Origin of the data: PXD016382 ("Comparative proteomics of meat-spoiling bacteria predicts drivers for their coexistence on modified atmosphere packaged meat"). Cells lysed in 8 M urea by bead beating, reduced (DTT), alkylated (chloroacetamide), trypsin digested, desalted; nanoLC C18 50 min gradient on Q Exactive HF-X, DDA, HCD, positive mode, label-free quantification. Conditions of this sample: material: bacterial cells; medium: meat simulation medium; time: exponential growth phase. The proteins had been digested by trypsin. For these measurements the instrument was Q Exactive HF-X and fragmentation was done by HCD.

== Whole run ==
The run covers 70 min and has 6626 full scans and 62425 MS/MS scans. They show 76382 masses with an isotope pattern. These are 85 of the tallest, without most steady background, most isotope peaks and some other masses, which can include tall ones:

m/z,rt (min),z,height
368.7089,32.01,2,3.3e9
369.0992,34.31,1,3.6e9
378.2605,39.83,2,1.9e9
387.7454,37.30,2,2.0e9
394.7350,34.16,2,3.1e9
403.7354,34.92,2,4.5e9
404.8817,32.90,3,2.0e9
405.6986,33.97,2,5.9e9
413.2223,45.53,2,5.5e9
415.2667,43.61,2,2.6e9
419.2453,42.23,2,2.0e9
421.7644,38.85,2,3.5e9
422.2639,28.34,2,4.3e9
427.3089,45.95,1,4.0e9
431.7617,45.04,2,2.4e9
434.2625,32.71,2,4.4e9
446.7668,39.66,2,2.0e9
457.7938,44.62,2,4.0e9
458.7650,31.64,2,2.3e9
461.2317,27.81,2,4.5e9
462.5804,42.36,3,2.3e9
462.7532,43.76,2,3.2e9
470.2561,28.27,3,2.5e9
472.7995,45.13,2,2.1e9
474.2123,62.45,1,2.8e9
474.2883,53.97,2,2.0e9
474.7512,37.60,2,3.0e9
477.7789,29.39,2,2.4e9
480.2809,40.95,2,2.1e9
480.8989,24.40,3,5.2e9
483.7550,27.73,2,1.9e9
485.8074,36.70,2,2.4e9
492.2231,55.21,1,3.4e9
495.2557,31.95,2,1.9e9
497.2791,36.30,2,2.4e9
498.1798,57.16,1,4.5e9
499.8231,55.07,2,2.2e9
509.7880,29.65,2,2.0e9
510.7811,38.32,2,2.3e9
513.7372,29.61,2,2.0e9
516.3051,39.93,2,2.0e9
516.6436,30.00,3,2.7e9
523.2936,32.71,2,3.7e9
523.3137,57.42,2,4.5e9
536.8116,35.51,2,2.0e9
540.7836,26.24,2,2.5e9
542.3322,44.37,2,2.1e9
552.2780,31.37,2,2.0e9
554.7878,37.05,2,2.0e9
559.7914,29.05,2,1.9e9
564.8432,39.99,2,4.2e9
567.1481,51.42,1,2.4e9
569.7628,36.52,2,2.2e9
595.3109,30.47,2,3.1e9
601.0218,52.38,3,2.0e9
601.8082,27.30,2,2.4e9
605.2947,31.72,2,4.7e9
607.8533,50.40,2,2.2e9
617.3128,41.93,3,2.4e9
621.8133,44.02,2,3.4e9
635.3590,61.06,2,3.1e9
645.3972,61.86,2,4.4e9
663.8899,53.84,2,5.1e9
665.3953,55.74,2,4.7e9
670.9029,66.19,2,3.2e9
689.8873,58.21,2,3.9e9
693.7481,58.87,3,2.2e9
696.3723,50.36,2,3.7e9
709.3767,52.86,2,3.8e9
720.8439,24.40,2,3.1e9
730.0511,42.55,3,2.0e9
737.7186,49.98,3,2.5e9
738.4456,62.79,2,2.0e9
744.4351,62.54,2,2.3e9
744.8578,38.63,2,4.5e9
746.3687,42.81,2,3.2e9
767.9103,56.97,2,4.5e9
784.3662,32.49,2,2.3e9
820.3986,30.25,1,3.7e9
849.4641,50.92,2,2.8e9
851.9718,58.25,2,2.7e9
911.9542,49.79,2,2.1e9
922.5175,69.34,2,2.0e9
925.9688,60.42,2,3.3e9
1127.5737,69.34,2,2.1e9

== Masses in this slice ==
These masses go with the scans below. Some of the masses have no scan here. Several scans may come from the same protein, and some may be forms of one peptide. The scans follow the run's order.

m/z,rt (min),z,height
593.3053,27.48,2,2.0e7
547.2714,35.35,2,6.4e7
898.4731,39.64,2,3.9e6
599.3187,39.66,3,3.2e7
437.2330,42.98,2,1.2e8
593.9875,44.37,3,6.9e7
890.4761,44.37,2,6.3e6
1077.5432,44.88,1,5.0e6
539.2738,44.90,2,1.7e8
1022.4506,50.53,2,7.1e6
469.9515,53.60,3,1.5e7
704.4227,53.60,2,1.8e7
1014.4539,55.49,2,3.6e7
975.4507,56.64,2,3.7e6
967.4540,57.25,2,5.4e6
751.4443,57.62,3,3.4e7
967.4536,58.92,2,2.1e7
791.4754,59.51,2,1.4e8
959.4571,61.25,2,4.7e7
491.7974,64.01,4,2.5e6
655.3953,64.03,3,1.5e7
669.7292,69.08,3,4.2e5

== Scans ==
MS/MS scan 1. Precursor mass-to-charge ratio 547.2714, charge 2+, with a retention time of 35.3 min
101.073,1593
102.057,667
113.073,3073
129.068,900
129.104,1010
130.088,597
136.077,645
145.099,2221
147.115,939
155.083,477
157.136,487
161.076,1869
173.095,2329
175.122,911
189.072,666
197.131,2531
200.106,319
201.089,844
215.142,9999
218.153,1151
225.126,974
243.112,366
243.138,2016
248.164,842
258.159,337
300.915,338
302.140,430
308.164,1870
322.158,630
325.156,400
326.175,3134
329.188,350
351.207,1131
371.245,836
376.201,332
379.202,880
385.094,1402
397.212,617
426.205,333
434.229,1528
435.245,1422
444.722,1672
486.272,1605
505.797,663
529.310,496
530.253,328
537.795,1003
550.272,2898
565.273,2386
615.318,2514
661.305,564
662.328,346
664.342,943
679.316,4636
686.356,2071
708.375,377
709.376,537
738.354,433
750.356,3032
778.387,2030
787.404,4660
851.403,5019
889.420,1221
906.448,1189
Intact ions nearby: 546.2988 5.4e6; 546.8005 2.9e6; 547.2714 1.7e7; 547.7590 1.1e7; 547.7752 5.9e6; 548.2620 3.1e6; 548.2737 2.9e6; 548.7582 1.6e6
Assignments: y1 +R at 175.122 | y2 +M(ox) at 322.158 | y3 +I at 435.245 | y4 +D at 550.272 | y5 +E at 679.316 | y6 +A at 750.356 | y7 +T at 851.403 | y7 2+ at 426.205 | b2 +EI at 243.138 | y2-CH4SO at 258.159 | y3-CH4SO at 371.245 | y4-CH4SO at 486.272 | y5-CH4SO at 615.318 | y5-H2O at 661.305 | y6-CH4SO at 686.356 | y7-CH4SO at 787.404 | b2-H2O at 225.126 | b3-H2O at 326.175 | b4-H2O at 397.212 | a1 at 102.057 | a2 at 215.142 | int TAE at 302.140
Assignment: EITAEDIM(ox)R [99%]
Protein: Glutamyl-tRNA(Gln) amidotransferase subunit A (gatA, A0AAW9K2H9)
Further peaks fit a co-eluting peptide: GMQNVMSEAK, 2+, precursor 547.76. Ions: y1 at 147.115 | b2 at 189.072 | y2 at 218.153 | y4 at 434.229 | y5 at 565.273 | y6 at 664.342 | y7 at 778.387 | y8 at 906.448

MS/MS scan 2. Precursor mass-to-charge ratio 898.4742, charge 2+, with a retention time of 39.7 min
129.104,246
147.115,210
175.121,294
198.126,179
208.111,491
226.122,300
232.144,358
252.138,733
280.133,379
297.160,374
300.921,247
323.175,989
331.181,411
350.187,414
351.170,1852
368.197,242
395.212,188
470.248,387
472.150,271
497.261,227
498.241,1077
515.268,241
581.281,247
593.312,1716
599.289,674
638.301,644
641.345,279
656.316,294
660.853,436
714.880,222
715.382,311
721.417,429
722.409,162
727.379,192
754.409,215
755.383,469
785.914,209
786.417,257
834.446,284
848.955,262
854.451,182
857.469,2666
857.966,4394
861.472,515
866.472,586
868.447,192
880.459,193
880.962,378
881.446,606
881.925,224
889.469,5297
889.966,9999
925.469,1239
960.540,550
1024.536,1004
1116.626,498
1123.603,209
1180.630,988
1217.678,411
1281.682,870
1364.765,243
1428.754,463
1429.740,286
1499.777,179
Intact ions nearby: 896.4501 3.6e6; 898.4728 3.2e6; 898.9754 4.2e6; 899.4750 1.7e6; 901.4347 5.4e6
Assignments: y1 +R at 175.121 | y2 +G at 232.144 | y3 +Y at 395.212 | y5 +PT at 593.312 | y6 +K at 721.417 | y7 +M(ox) at 868.447 | y8 +G at 925.469 | y9 +V at 1024.536 | y10 +V at 1123.603 | y11 +G at 1180.630 | y12 +T at 1281.682 | y12 2+ at 641.345 | y13 +F at 1428.754 | y13 2+ at 714.880 | y14 +A at 1499.777 | y15 2+ +A at 785.914 | y16 2+ +P at 834.446 | b2 +QP at 226.122 | b3 +A at 297.160 | b4 +A at 368.197 | b5 +F at 515.268 | y8-CH4SO at 861.472 | y9-CH4SO at 960.540 | y11-CH4SO at 1116.626 | y12-CH4SO at 1217.678 | b2-H2O at 208.111 | b3-NH3 at 280.133 | b4-H2O at 350.187 | b4-NH3 at 351.170 | b5-H2O at 497.261 | b5-NH3 at 498.241 | b6-NH3 at 599.289 | b7-NH3 at 656.316 | b8-NH3 at 755.383 | b9-NH3 at 854.451 | a2 at 198.126 | prec-CH4SO 2+ at 866.472 | prec-H2O 2+ at 889.469 | prec-NH3 2+ at 889.966 | y13 2+ iso1 at 715.382 | y15 2+ iso1 at 786.417
Assignment: QPAAFTGVVGM(ox)KPTYGR [99%]
Protein: Glutamyl-tRNA(Gln) amidotransferase subunit A (gatA, A0AAW9K2H9)

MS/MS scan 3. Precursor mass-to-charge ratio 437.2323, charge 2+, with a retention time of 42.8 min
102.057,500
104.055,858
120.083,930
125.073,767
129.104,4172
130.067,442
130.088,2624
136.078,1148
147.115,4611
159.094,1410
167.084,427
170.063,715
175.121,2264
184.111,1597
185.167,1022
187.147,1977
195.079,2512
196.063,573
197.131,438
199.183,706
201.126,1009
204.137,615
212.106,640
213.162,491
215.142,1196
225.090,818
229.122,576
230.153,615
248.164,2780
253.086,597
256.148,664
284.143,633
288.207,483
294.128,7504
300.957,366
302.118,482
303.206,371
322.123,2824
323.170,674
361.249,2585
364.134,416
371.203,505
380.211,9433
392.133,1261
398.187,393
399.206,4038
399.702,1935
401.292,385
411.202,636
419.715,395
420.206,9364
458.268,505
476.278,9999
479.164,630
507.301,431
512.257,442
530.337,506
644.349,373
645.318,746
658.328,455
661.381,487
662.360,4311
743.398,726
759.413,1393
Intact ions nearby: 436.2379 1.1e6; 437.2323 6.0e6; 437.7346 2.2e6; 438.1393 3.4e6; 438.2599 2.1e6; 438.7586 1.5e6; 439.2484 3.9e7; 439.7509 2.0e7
Assignments: y1 +K at 147.115 | y2 +T at 248.164 | y3 +L at 361.249 | y4 +D at 476.278 | y5 +W at 662.360 | y6 +P at 759.413 | y6 2+ at 380.211 | b2 +NP at 212.106 | b3 +W at 398.187 | y1-H2O at 129.104 | y1-NH3 at 130.088 | y2-H2O at 230.153 | y4-H2O at 458.268 | y5-H2O at 644.349 | y5-NH3 2+ at 323.170 | y6-H2O 2+ at 371.203 | b2-NH3 at 195.079 | a2 at 184.111 | int LT-CO at 187.147 | int LT-H2O at 197.131 | int DL-CO at 201.126 | int LT at 215.142 | int DL at 229.122 | int PW-CO at 256.148 | int PW at 284.143 | int WD at 302.118 | int PWDL at 512.257 | imm. W at 159.094
Assignment: NPWDLTK [99%]
Protein: Glutamyl-tRNA(Gln) amidotransferase subunit A (gatA, A0AAW9K2H9)

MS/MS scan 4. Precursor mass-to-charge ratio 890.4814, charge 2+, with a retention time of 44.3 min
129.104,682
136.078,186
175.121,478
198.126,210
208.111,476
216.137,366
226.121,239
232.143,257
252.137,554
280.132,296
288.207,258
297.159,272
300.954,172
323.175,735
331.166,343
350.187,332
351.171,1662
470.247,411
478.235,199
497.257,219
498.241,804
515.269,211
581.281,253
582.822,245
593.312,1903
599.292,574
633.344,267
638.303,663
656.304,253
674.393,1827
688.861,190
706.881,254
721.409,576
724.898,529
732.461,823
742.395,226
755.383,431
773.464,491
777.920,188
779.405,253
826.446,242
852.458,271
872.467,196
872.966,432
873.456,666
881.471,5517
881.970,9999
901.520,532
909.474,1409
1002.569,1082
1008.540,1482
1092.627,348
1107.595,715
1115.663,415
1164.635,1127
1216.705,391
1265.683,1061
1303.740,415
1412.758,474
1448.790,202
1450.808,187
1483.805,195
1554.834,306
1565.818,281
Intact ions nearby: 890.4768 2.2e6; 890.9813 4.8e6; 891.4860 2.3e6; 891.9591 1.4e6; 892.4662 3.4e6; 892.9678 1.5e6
Relative to scan 2, this peptide measures about 15.99 Da lighter. Shared peaks include scan 2's b2, b3, b5, y1, y2, y5 and y6. Moved by the same mass: that scan's y7 to 852.458, y8 to 909.474, y9 to 1008.540, y11 to 1164.635, y12 to 1265.683.
Assignments: y1 +R at 175.121 | y2 +G at 232.143 | y5 +PTY at 593.312 | y6 +K at 721.409 | y7 +M at 852.458 | y8 +G at 909.474 | y9 +V at 1008.540 | y11 +GV at 1164.635 | y11 2+ at 582.822 | y12 +T at 1265.683 | y12 2+ at 633.344 | y13 +F at 1412.758 | y13 2+ at 706.881 | y14 +A at 1483.805 | y14 2+ at 742.395 | y15 +A at 1554.834 | y15 2+ at 777.920 | y16 2+ +P at 826.446 | b2 +QP at 226.121 | b3 +A at 297.159 | b5 +AF at 515.269 | b2-H2O at 208.111 | b3-NH3 at 280.132 | b4-H2O at 350.187 | b4-NH3 at 351.171 | b5-H2O at 497.257 | b5-NH3 at 498.241 | b6-NH3 at 599.292 | b8-NH3 at 755.383 | a2 at 198.126 | prec-H2O 2+ at 881.471 | prec-NH3 2+ at 881.970 | imm. Y at 136.078
Assignment: QPAAFTGVVGMKPTYGR [90%]
Protein: Glutamyl-tRNA(Gln) amidotransferase subunit A (gatA, A0AAW9K2H9)

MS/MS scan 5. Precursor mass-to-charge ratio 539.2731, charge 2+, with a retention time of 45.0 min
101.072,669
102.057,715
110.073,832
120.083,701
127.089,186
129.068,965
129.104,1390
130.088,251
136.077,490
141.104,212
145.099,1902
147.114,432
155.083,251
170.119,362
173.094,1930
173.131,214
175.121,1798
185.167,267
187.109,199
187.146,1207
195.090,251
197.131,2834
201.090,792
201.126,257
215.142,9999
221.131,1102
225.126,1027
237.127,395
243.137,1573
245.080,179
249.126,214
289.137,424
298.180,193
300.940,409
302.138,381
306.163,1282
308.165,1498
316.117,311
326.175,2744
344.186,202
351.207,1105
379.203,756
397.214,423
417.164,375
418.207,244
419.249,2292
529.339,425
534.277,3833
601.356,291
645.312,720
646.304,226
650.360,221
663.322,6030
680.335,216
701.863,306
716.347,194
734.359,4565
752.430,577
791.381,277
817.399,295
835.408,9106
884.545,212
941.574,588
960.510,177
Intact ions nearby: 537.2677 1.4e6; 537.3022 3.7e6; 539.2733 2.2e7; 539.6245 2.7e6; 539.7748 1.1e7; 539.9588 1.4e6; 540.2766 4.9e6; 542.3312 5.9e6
Against scan 1, this peptide measures about 16.00 Da lighter. The peaks in common include scan 1's b2 and y1. Shifted by that mass: that scan's y2 to 306.163, y3 to 419.249, y4 to 534.277, y5 to 663.322, y6 to 734.359.
Assignments: y1 +R at 175.121 | y2 +M at 306.163 | y3 +I at 419.249 | y4 +D at 534.277 | y5 +E at 663.322 | y6 +A at 734.359 | y7 +T at 835.408 | y7 2+ at 418.207 | b2 +EI at 243.137 | b3 +T at 344.186 | y2-NH3 at 289.137 | y5-H2O at 645.312 | y6-H2O at 716.347 | y7-H2O at 817.399 | b2-H2O at 225.126 | b3-H2O at 326.175 | b4-H2O at 397.214 | a1 at 102.057 | a2 at 215.142 | int TA-CO at 145.099 | int TA-H2O at 155.083 | int TA at 173.094 | int AE at 201.090 | int ED at 245.080 | int TAE at 302.138 | int AED at 316.117 | int TAED at 417.164
Assignment: EITAEDIMR [99%]
Protein: Glutamyl-tRNA(Gln) amidotransferase subunit A (gatA, A0AAW9K2H9)

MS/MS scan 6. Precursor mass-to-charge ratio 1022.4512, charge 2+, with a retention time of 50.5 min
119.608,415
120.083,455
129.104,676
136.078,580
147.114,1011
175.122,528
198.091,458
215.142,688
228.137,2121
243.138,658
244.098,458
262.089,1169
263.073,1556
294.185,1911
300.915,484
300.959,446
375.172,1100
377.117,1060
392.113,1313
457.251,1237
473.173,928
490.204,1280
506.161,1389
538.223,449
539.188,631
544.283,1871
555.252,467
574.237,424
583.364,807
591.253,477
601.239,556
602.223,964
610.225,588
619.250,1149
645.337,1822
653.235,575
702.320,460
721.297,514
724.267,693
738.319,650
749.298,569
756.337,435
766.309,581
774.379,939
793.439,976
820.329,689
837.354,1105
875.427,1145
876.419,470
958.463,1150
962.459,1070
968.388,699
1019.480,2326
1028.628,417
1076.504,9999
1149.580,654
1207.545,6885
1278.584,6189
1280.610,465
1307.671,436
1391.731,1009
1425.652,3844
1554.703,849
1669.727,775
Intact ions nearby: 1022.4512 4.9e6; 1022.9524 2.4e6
Assignments: y1 +K at 147.114 | y2 +F at 294.185 | y3 +Y at 457.251 | y4 +S at 544.283 | y5 +T at 645.337 | y6 +E at 774.379 | y7 +T at 875.427 | y8 +S at 962.459 | y9 +G at 1019.480 | y10 +G at 1076.504 | y11 +M at 1207.545 | y12 +A at 1278.584 | y13 +F at 1425.652 | y14 +E at 1554.703 | y15 +D at 1669.727 | b2 +LN at 228.137 | b3 +M(ox) at 375.172 | b4 +D at 490.204 | b5 +E at 619.250 | b7 +FA at 837.354 | y1-H2O at 129.104 | b4-NH3 at 473.173 | b5-CH4SO at 555.252 | b5-H2O at 601.239 | b5-NH3 at 602.223 | b6-CH4SO at 702.320 | b6-NH3 at 749.298 | b7-NH3 at 820.329 | a5 at 591.253 | int NM(ox) at 262.089 | int M(ox)D at 263.073 | int NM(ox)D at 377.117 | int NM(ox)DE at 506.161 | int M(ox)DEF at 539.188 | imm. F at 120.083 | imm. Y at 136.078
Assignment: LNM(ox)DEFAMGGSTETSYFK [99%]
Protein: Glutamyl-tRNA(Gln) amidotransferase subunit A (gatA, A0AAW9K2H9)

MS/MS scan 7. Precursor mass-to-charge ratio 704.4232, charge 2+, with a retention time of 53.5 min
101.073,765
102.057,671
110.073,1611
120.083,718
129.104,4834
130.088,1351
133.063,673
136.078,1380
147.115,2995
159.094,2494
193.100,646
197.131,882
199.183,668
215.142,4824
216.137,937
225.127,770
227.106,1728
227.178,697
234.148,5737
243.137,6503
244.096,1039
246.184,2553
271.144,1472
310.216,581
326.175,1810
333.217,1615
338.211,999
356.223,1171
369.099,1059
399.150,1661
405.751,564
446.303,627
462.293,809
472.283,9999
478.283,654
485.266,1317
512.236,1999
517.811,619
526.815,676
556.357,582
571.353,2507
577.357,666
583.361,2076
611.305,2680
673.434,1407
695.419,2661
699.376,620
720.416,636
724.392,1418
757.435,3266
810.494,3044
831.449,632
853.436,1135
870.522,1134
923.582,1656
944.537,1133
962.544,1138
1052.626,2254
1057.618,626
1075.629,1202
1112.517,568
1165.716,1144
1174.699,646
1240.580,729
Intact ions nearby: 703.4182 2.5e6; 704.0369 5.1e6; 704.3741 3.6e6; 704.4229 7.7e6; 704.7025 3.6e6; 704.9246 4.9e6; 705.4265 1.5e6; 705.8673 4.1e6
Assignments: y1 +K at 147.115 | y2 +S at 234.148 | y3 +V at 333.217 | y4 +L at 446.303 | y6 +NL at 673.434 | y7 +H at 810.494 | y7 2+ at 405.751 | y8 +L at 923.582 | y8 2+ at 462.293 | y9 +E at 1052.626 | y9 2+ at 526.815 | y10 +I at 1165.716 | y10 2+ at 583.361 | b2 +EL at 243.137 | b3 +I at 356.223 | b4 +E at 485.266 | b8 at 962.544 | b9 +L at 1075.629 | b10 +V at 1174.699 | y1-H2O at 129.104 | y1-NH3 at 130.088 | y2-H2O at 216.137 | y9-H2O 2+ at 517.811 | b2-H2O at 225.127 | b3-H2O at 338.211 | b7-H2O at 831.449 | b8-H2O at 944.537 | b9-H2O at 1057.618 | a1 at 102.057 | a2 at 215.142 | prec-H2O 2+ at 695.419 | int LI-CO at 199.183 | int LI at 227.178 | int LHNL at 478.283 | imm. H at 110.073
Assignment: ELIELHNLLVSK [99%]
Protein: Glutamyl-tRNA(Gln) amidotransferase subunit A (gatA, A0AAW9K2H9)
Further peaks fit a co-eluting peptide: TC(cam)HIVLEGSDQLWVPEVK, 3+, precursor 704.04. Ions: y2 at 246.184 | b3 at 399.150 | y4 at 472.283 | b4 at 512.236 | y5 at 571.353 | b5 at 611.305 | b6 at 724.392 | y6 at 757.435 | b7 at 853.436 | y7 at 870.522 | b10 at 1112.517 | b11 at 1240.580

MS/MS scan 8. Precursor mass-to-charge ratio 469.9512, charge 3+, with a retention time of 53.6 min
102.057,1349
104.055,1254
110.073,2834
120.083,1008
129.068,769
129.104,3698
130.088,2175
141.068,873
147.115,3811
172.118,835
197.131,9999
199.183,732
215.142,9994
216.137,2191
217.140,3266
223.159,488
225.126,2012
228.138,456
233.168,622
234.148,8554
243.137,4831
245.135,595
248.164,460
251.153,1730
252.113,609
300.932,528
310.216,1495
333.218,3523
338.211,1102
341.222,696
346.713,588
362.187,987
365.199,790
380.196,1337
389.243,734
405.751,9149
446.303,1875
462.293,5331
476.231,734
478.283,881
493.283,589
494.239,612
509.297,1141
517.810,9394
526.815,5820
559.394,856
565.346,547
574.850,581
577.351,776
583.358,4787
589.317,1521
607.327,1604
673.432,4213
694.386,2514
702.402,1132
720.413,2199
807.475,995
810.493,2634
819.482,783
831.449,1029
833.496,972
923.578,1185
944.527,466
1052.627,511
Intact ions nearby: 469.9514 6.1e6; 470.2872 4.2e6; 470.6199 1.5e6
The same neutral mass as scan 7, in a different charge state and at about the same time. Recurring here: scan 7's y6, y7, y7 2+, y8, y8 2+, y9, y9 2+ and y10 2+.
Assignments: y1 +K at 147.115 | y2 +S at 234.148 | y3 +V at 333.218 | y4 +L at 446.303 | y5 +L at 559.394 | y6 +N at 673.432 | y7 +H at 810.493 | y7 2+ at 405.751 | y8 +L at 923.578 | y8 2+ at 462.293 | y9 +E at 1052.627 | y9 2+ at 526.815 | y10 2+ +I at 583.358 | y10 3+ at 389.243 | b2 +EL at 243.137 | y1-H2O at 129.104 | y1-NH3 at 130.088 | y2-H2O at 216.137 | y9-H2O 2+ at 517.810 | y10-NH3 2+ at 574.850 | b2-H2O at 225.126 | b3-H2O at 338.211 | b7-H2O at 831.449 | b8-H2O at 944.527 | a1 at 102.057 | a2 at 215.142 | int LH-CO at 223.159 | int NL at 228.138 | int LH at 251.153 | int HN at 252.113 | int NLL at 341.222 | int ELH-H2O at 362.187 | int LHN at 365.199 | int ELH at 380.196 | int LHNL at 478.283 | int IELH at 493.283 | int ELHN at 494.239 | imm. H at 110.073
Assignment: ELIELHNLLVSK [99%]
Protein: Glutamyl-tRNA(Gln) amidotransferase subunit A (gatA, A0AAW9K2H9)

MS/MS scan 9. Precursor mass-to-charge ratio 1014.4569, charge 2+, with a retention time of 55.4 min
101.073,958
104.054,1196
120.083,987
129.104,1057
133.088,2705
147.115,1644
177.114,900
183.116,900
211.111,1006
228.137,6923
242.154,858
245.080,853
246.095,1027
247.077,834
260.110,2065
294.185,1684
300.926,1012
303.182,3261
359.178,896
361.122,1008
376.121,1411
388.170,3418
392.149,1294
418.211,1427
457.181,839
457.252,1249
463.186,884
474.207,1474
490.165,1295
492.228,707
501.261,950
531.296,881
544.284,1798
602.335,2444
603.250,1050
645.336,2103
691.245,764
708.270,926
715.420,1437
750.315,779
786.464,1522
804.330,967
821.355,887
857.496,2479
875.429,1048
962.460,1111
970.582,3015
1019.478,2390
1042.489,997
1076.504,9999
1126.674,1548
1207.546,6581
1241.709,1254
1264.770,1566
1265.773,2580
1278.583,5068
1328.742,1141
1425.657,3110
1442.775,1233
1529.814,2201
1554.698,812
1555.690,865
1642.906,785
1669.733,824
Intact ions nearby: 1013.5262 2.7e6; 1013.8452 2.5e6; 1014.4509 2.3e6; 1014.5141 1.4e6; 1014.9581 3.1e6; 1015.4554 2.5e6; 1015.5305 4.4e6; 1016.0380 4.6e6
Relative to scan 6, this peptide measures about 15.99 Da lighter. Recurring here: that scan's y8, y9, y10, y11, y12, y13, y14 and y15. Shifted by that mass: scan 6's b3 to 359.178, b4 to 474.207, b5 to 603.250, b7 to 821.355.
Assignments: y1 +K at 147.115 | y2 +F at 294.185 | y3 +Y at 457.252 | y4 +S at 544.284 | y5 +T at 645.336 | y7 +TE at 875.429 | y8 +S at 962.460 | y9 +G at 1019.478 | y10 +G at 1076.504 | y11 +M at 1207.546 | y12 +A at 1278.583 | y13 +F at 1425.657 | y14 +E at 1554.698 | y15 +D at 1669.733 | b2 +LN at 228.137 | b3 +M at 359.178 | b4 +D at 474.207 | b5 +E at 603.250 | b6 +F at 750.315 | b7 +A at 821.355 | y1-H2O at 129.104 | b2-NH3 at 211.111 | b4-NH3 at 457.181 | b7-NH3 at 804.330 | int DE at 245.080 | int NM at 246.095 | int MD at 247.077 | int AMG at 260.110 | int NMD at 361.122 | int MDE at 376.121 | int DEF at 392.149 | int DEFA at 463.186 | int NMDE at 490.165 | imm. M at 104.054 | imm. F at 120.083 | y14 iso1 at 1555.690
Assignment: LNMDEFAMGGSTETSYFK [99%]
Protein: Glutamyl-tRNA(Gln) amidotransferase subunit A (gatA, A0AAW9K2H9)

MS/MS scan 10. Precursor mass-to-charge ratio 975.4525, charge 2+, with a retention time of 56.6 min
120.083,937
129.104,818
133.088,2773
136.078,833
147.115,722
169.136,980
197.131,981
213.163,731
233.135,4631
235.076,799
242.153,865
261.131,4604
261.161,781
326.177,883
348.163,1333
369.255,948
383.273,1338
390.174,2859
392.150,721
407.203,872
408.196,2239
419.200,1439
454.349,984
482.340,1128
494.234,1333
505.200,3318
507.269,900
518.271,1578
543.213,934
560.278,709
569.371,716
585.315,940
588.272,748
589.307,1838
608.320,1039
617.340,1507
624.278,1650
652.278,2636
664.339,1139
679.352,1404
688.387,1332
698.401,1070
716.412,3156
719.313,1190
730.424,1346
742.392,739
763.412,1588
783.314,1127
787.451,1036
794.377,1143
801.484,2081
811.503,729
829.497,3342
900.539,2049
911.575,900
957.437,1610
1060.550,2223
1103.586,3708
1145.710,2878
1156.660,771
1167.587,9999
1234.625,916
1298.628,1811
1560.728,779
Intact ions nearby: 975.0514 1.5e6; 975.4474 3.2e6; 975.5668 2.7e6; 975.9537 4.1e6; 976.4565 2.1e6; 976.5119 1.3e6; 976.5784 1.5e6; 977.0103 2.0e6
Assignments: y1 +K at 147.115 | y2 +N at 261.161 | y3 +M(ox) at 408.196 | y4 +V at 507.269 | y5 +T at 608.320 | y6 +A at 679.352 | y7 +D at 794.377 | y10 +PIY at 1167.587 | y11 +M at 1298.628 | y13 +DF at 1560.728 | b2 +M(ox)L at 261.131 | b3 +E at 390.174 | b4 +D at 505.200 | b5 +F at 652.278 | b6 +M at 783.314 | y1-H2O at 129.104 | y10-CH4SO at 1103.586 | y11-CH4SO at 1234.625 | b2-CH4SO at 197.131 | b3-CH4SO at 326.177 | b5-CH4SO at 588.272 | b6-CH4SO at 719.313 | a2 at 233.135 | a5 at 624.278 | int TVM(ox) at 348.163 | int EDF at 392.150 | int ATVM(ox) at 419.200 | int PIYDA at 560.278 | imm. F at 120.083 | imm. Y at 136.078
Assignment: M(ox)LEDFMPIYDATVM(ox)NK [99%]
Protein: Glutamyl-tRNA(Gln) amidotransferase subunit A (gatA, A0AAW9K2H9)

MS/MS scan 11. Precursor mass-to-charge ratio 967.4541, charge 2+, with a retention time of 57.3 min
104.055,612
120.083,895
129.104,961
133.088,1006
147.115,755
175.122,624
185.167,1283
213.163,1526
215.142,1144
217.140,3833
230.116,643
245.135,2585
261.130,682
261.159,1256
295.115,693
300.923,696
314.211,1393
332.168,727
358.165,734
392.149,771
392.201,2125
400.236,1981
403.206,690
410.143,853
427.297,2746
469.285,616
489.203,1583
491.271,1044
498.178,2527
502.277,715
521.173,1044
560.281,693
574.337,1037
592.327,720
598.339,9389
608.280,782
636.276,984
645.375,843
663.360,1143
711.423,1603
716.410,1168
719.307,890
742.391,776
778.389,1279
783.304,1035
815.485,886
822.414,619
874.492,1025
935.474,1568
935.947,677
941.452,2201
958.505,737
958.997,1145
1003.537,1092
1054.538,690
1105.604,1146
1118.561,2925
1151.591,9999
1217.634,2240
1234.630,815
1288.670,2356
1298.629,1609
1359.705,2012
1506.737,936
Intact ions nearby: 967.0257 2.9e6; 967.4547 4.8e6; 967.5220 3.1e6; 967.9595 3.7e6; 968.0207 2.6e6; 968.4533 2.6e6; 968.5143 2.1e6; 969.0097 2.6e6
Relative to scan 10, this peptide measures about 16.00 Da lighter. Recurring here: scan 10's y1, y2 and y11. Moved by the same mass: that scan's b2 to 245.135, b4 to 489.203, b5 to 636.276, y3 to 392.201, y4 to 491.271.
Assignments: y1 +K at 147.115 | y2 +N at 261.159 | y3 +M at 392.201 | y4 +V at 491.271 | y6 +AT at 663.360 | y7 +D at 778.389 | y8 +Y at 941.452 | y9 +I at 1054.538 | y10 +P at 1151.591 | y11 +M(ox) at 1298.629 | b2 +ML at 245.135 | b4 +ED at 489.203 | b5 +F at 636.276 | y1-H2O at 129.104 | y11-CH4SO at 1234.630 | a2 at 217.140 | a5 at 608.280 | int TVM at 332.168 | int LED at 358.165 | int EDF at 392.149 | int ATVM at 403.206 | int DFM(ox) at 410.143 | int PIYDA at 560.281 | imm. M at 104.055 | imm. F at 120.083
Assignment: MLEDFM(ox)PIYDATVMNK [99%]
Protein: Glutamyl-tRNA(Gln) amidotransferase subunit A (gatA, A0AAW9K2H9)

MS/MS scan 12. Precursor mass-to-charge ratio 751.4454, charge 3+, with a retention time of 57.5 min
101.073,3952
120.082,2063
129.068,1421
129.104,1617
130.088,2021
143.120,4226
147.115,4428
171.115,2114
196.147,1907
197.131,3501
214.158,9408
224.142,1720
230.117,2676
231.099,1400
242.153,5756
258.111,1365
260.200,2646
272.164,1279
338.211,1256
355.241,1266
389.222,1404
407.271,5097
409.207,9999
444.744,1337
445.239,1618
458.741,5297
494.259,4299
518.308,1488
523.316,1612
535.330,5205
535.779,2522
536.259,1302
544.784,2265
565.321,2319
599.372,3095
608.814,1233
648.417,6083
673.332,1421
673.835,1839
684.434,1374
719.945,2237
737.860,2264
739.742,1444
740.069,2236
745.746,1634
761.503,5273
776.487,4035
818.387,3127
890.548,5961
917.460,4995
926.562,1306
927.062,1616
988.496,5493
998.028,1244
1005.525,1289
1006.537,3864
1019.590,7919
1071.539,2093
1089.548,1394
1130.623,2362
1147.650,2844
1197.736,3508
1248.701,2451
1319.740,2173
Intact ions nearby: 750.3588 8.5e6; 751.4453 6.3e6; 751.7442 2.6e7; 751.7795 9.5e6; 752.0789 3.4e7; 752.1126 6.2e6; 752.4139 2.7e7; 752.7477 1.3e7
Assignments: y1 +K at 147.115 | y11 at 1197.736 | y11 2+ at 599.372 | y14 2+ +AGL at 719.945 | y15 2+ +L at 776.487 | y18 2+ +SNV at 926.562 | b2 +GI at 171.115 | b3 +T at 272.164 | y1-H2O at 129.104 | y1-NH3 at 130.088 | b13-NH3 at 1248.701 | a2 at 143.120 | y18 2+ iso1 at 927.062
Assignment: GITESNVLAGLPIGIKDNIVTK [90%]
Protein: Glutamyl-tRNA(Gln) amidotransferase subunit A (gatA, A0AAW9K2H9)
Further peaks fit a co-eluting peptide: QIINNHDVATQEELLQFLK, 3+, precursor 751.74. Ions: b2 at 242.153 | y2 at 260.200 | b3 at 355.241 | y3 at 407.271 | y4 at 535.330 | y5 at 648.417 | y6 at 761.503 | y7 at 890.548 | b9 at 1005.525 | y8 at 1019.590 | y9 at 1147.650 | y11 at 1319.740

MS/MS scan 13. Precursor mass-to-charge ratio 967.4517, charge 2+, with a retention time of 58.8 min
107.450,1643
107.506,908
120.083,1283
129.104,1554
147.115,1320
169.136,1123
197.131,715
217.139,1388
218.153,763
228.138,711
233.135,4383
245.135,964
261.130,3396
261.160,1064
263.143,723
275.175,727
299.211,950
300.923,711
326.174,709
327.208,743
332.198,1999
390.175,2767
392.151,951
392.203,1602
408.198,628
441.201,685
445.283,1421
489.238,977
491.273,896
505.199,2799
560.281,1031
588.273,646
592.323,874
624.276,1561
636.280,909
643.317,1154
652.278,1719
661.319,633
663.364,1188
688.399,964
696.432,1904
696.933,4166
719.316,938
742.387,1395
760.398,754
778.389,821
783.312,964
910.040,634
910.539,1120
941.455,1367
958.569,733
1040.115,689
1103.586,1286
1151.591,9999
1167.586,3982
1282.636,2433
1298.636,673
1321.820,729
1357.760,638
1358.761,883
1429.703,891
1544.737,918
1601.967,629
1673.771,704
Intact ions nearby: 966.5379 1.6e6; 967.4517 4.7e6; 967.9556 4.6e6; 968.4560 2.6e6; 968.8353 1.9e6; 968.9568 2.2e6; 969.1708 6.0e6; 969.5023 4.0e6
The same precursor as scan 11, but 2 min later. A modification may sit on another residue here, which would move the fragments between the two sites. The peaks in common include that scan's y1, y2, y3, y4, y6, y7, y8 and y10.
Assignments: y1 +K at 147.115 | y2 +N at 261.160 | y3 +M at 392.203 | y4 +V at 491.273 | y5 +T at 592.323 | y6 +A at 663.364 | y7 +D at 778.389 | y8 +Y at 941.455 | y10 +PI at 1151.591 | y11 +M at 1282.636 | y12 +F at 1429.703 | y13 +D at 1544.737 | y14 +E at 1673.771 | b2 +M(ox)L at 261.130 | b3 +E at 390.175 | b4 +D at 505.199 | b5 +F at 652.278 | b6 +M at 783.312 | y1-H2O at 129.104 | b2-CH4SO at 197.131 | b3-CH4SO at 326.174 | b4-CH4SO at 441.201 | b5-CH4SO at 588.273 | b6-CH4SO at 719.316 | a2 at 233.135 | a5 at 624.276 | int EDF at 392.151 | int PIYD at 489.238 | int PIYDA at 560.281 | imm. F at 120.083
Assignment: M(ox)LEDFMPIYDATVMNK [99%]
Protein: Glutamyl-tRNA(Gln) amidotransferase subunit A (gatA, A0AAW9K2H9)

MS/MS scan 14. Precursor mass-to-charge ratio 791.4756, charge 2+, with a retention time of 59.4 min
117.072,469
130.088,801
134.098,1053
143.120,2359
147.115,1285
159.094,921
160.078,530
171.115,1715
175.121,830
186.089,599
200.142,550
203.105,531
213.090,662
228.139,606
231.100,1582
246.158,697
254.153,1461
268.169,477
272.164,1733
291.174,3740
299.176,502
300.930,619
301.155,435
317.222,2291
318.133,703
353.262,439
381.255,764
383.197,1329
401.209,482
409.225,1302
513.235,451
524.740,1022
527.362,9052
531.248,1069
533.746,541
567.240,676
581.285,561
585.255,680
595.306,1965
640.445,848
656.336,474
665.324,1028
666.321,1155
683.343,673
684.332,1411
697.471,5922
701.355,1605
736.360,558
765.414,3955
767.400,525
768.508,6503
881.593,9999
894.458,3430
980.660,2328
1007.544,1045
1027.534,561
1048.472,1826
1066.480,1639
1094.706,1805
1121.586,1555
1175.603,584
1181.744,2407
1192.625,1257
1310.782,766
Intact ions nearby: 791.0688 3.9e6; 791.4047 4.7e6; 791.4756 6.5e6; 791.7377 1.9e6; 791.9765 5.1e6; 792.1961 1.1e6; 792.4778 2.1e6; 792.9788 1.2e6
Compared with scan 12, this peptide measures about 670.38 Da lighter. Shared peaks include scan 12's b2, b3 and y1. Shifted by that mass: that scan's y11 to 527.362 (y5 here).
Assignments: y1 +K at 147.115 | y3 +GI at 317.222 | y5 +PI at 527.362 | y6 +L at 640.445 | y7 +G at 697.471 | y8 +A at 768.508 | y9 +L at 881.593 | y10 +V at 980.660 | y11 +N at 1094.706 | y12 +S at 1181.744 | y13 +E at 1310.782 | b2 +GI at 171.115 | b3 +T at 272.164 | b4 +E at 401.209 | b7 +SNV at 701.355 | y1-NH3 at 130.088 | b3-H2O at 254.153 | b4-H2O at 383.197 | b6-NH3 at 585.255 | b7-H2O at 683.343 | b7-NH3 at 684.332 | a2 at 143.120 | int TE-CO at 203.105 | int TE-H2O at 213.090 | int TE at 231.100 | int GLP at 268.169 | int SNV at 301.155 | int TES at 318.133 | int GLPI at 381.255
Assignment: GITESNVLAGLPIGIK [99%]
Protein: Glutamyl-tRNA(Gln) amidotransferase subunit A (gatA, A0AAW9K2H9)
Further peaks fit a co-eluting peptide: NGWGHIAADGSIANLEGLWYAR, 3+, precursor 791.07. Ions: y1 at 175.121 | y2 at 246.158 | y3 at 409.225 | y4 at 595.306 | b6 at 665.324 | b7 at 736.360 | y6 at 765.414 | y7 at 894.458 | y8 at 1007.544 | b11 at 1066.480 | y9 at 1121.586 | y10 at 1192.625

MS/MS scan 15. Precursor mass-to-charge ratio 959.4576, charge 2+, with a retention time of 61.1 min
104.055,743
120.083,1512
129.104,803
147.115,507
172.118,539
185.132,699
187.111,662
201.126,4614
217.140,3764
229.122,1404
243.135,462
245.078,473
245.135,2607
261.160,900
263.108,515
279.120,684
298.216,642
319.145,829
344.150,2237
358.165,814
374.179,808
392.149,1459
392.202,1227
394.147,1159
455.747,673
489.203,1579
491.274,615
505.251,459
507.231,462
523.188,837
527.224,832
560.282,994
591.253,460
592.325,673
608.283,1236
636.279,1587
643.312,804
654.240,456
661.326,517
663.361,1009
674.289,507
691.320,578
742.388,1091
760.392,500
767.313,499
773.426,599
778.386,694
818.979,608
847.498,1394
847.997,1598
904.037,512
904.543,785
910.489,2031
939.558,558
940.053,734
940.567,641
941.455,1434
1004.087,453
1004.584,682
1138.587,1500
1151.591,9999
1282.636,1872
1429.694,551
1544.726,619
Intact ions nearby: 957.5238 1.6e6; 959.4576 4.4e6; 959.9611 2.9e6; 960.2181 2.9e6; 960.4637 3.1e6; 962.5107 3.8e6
Relative to scan 13, this peptide measures about 15.99 Da lighter. Shared peaks include that scan's y5, y6, y7, y8, y10, y11, y12 and y13. Shifted by that mass: scan 13's b2 to 245.135, b3 to 374.179, b4 to 489.203, b5 to 636.279, b6 to 767.313.
Assignments: y1 +K at 147.115 | y2 +N at 261.160 | y3 +M at 392.202 | y4 +V at 491.274 | y5 +T at 592.325 | y6 +A at 663.361 | y7 +D at 778.386 | y8 +Y at 941.455 | y10 +PI at 1151.591 | y11 +M at 1282.636 | y12 +F at 1429.694 | y13 +D at 1544.726 | b2 +ML at 245.135 | b3 +E at 374.179 | b4 +D at 489.203 | b5 +F at 636.279 | b6 +M at 767.313 | y1-H2O at 129.104 | a2 at 217.140 | a5 at 608.283 | int TV at 201.126 | int LE at 243.135 | int ED at 245.078 | int DF at 263.108 | int FM at 279.120 | int LED at 358.165 | int EDF at 392.149 | int DFM at 394.147 | int MPIY at 505.251 | int PIYDA at 560.282 | int PIYDAT at 661.326 | imm. M at 104.055 | imm. F at 120.083
Assignment: MLEDFMPIYDATVMNK [99%]
Protein: Glutamyl-tRNA(Gln) amidotransferase subunit A (gatA, A0AAW9K2H9)

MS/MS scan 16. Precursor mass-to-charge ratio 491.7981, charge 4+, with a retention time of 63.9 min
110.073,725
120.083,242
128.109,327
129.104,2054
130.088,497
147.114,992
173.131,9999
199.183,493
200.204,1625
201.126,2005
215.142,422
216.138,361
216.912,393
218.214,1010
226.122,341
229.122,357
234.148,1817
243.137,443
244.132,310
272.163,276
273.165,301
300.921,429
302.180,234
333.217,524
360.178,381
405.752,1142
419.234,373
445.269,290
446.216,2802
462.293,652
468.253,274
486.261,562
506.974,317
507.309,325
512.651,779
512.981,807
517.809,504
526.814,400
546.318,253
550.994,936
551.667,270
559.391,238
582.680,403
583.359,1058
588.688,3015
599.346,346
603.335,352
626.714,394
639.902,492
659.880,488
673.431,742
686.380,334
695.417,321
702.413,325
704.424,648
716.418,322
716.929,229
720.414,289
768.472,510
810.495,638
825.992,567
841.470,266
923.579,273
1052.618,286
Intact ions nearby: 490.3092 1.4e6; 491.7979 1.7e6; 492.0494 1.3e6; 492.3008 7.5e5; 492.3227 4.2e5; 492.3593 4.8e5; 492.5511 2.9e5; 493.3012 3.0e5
Compared with scan 7, the neutral mass is about 556.33 Da heavier. Recurring here: that scan's y6, y7, y7 2+, y8, y8 2+, y9, y9 2+ and y10 2+.
Assignments: y1 +K at 147.114 | y2 +S at 234.148 | y3 +V at 333.217 | y5 +LL at 559.391 | y6 +N at 673.431 | y7 +H at 810.495 | y7 2+ at 405.752 | y8 +L at 923.579 | y8 2+ at 462.293 | y9 +E at 1052.618 | y9 2+ at 526.814 | y10 2+ +I at 583.359 | y11 2+ +L at 639.902 | y12 2+ +E at 704.424 | y13 2+ +K at 768.472 | y13 3+ at 512.651 | y14 2+ +D at 825.992 | y14 3+ at 550.994 | y15 3+ +L at 588.688 | b2 +SL at 201.126 | b6 at 686.380 | y1-H2O at 129.104 | y1-NH3 at 130.088 | y2-H2O at 216.138 | y4-NH3 2+ at 215.142 | y9-H2O 2+ at 517.809 | y12-H2O 2+ at 695.417 | a2 at 173.131 | int LD at 229.122 | int EL at 243.137 | int DK at 244.132 | int LDKE at 486.261 | imm. H at 110.073 | y13 3+ iso1 at 512.981
Assignment: SLLDKELIELHNLLVSK [99%]
Protein: Glutamyl-tRNA(Gln) amidotransferase subunit A (gatA, A0AAW9K2H9)

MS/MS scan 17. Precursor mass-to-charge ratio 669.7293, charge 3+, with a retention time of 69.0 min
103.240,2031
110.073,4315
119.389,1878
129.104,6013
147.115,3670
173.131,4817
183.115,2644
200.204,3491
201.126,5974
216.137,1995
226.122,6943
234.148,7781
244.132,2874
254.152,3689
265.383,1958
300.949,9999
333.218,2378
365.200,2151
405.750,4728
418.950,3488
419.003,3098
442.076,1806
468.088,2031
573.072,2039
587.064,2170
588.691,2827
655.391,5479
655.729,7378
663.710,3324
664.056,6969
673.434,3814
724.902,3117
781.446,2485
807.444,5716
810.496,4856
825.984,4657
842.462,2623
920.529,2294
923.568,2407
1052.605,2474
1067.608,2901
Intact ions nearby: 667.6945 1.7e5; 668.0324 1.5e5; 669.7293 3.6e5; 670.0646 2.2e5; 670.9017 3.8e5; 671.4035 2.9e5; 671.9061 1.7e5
Compared with scan 16, this peptide measures about 43.00 Da heavier. Recurring here: that scan's y2, y3, y6, y7, y7 2+, y8, y14 2+ and y15 3+. Moved by the same mass: scan 16's b2 to 244.132.
Assignments: y1 +K at 147.115 | y2 +S at 234.148 | y3 +V at 333.218 | y6 +NLL at 673.434 | y7 +H at 810.496 | y7 2+ at 405.750 | y8 +L at 923.568 | y14 2+ at 825.984 | y15 3+ +L at 588.691 | b2 +(carb)-SL at 244.132 | b6 2+ at 365.200 | b7 +L at 842.462 | b12 2+ at 724.902 | b13 2+ +L at 781.446 | y1-H2O at 129.104 | b2-H2O at 226.122 | a2 at 216.137 | prec-NH3 3+ at 664.056 | imm. H at 110.073
Assignment: (carb)-SLLDKELIELHNLLVSK [90%]
Protein: Glutamyl-tRNA(Gln) amidotransferase subunit A (gatA, A0AAW9K2H9)

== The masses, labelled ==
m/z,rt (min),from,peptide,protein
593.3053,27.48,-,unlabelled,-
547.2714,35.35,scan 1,EITAEDIM(ox)R,gatA
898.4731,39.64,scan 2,QPAAFTGVVGM(ox)KPTYGR,gatA
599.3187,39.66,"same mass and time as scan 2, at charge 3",QPAAFTGVVGM(ox)KPTYGR,gatA
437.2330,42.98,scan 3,NPWDLTK,gatA
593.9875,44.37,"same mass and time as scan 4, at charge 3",QPAAFTGVVGMKPTYGR,gatA
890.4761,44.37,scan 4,QPAAFTGVVGMKPTYGR,gatA
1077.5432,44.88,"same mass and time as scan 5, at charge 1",EITAEDIMR,gatA
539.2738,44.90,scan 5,EITAEDIMR,gatA
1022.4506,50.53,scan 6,LNM(ox)DEFAMGGSTETSYFK,gatA
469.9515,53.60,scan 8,ELIELHNLLVSK,gatA
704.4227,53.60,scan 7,ELIELHNLLVSK,gatA
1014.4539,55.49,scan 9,LNMDEFAMGGSTETSYFK,gatA
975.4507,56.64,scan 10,M(ox)LEDFMPIYDATVM(ox)NK,gatA
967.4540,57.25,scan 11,MLEDFM(ox)PIYDATVMNK,gatA
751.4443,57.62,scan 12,GITESNVLAGLPIGIKDNIVTK,gatA
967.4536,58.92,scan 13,M(ox)LEDFMPIYDATVMNK,gatA
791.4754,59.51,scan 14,GITESNVLAGLPIGIK,gatA
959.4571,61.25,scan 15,MLEDFMPIYDATVMNK,gatA
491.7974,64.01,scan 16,SLLDKELIELHNLLVSK,gatA
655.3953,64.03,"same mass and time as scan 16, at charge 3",SLLDKELIELHNLLVSK,gatA
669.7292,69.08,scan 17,(carb)-SLLDKELIELHNLLVSK,gatA

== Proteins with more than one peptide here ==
- Scans 1, 2, 3, 4, 5, 6, 7, 8, 9, 10, 11, 12, 13, 14, 15, 16 and 17: 9 peptides of Glutamyl-tRNA(Gln) amidotransferase subunit A (gatA, A0AAW9K2H9). These scans cover residues 2-27, 62-83, 93-108, 120-137, 141-147 and 179-195 of its 484 residues.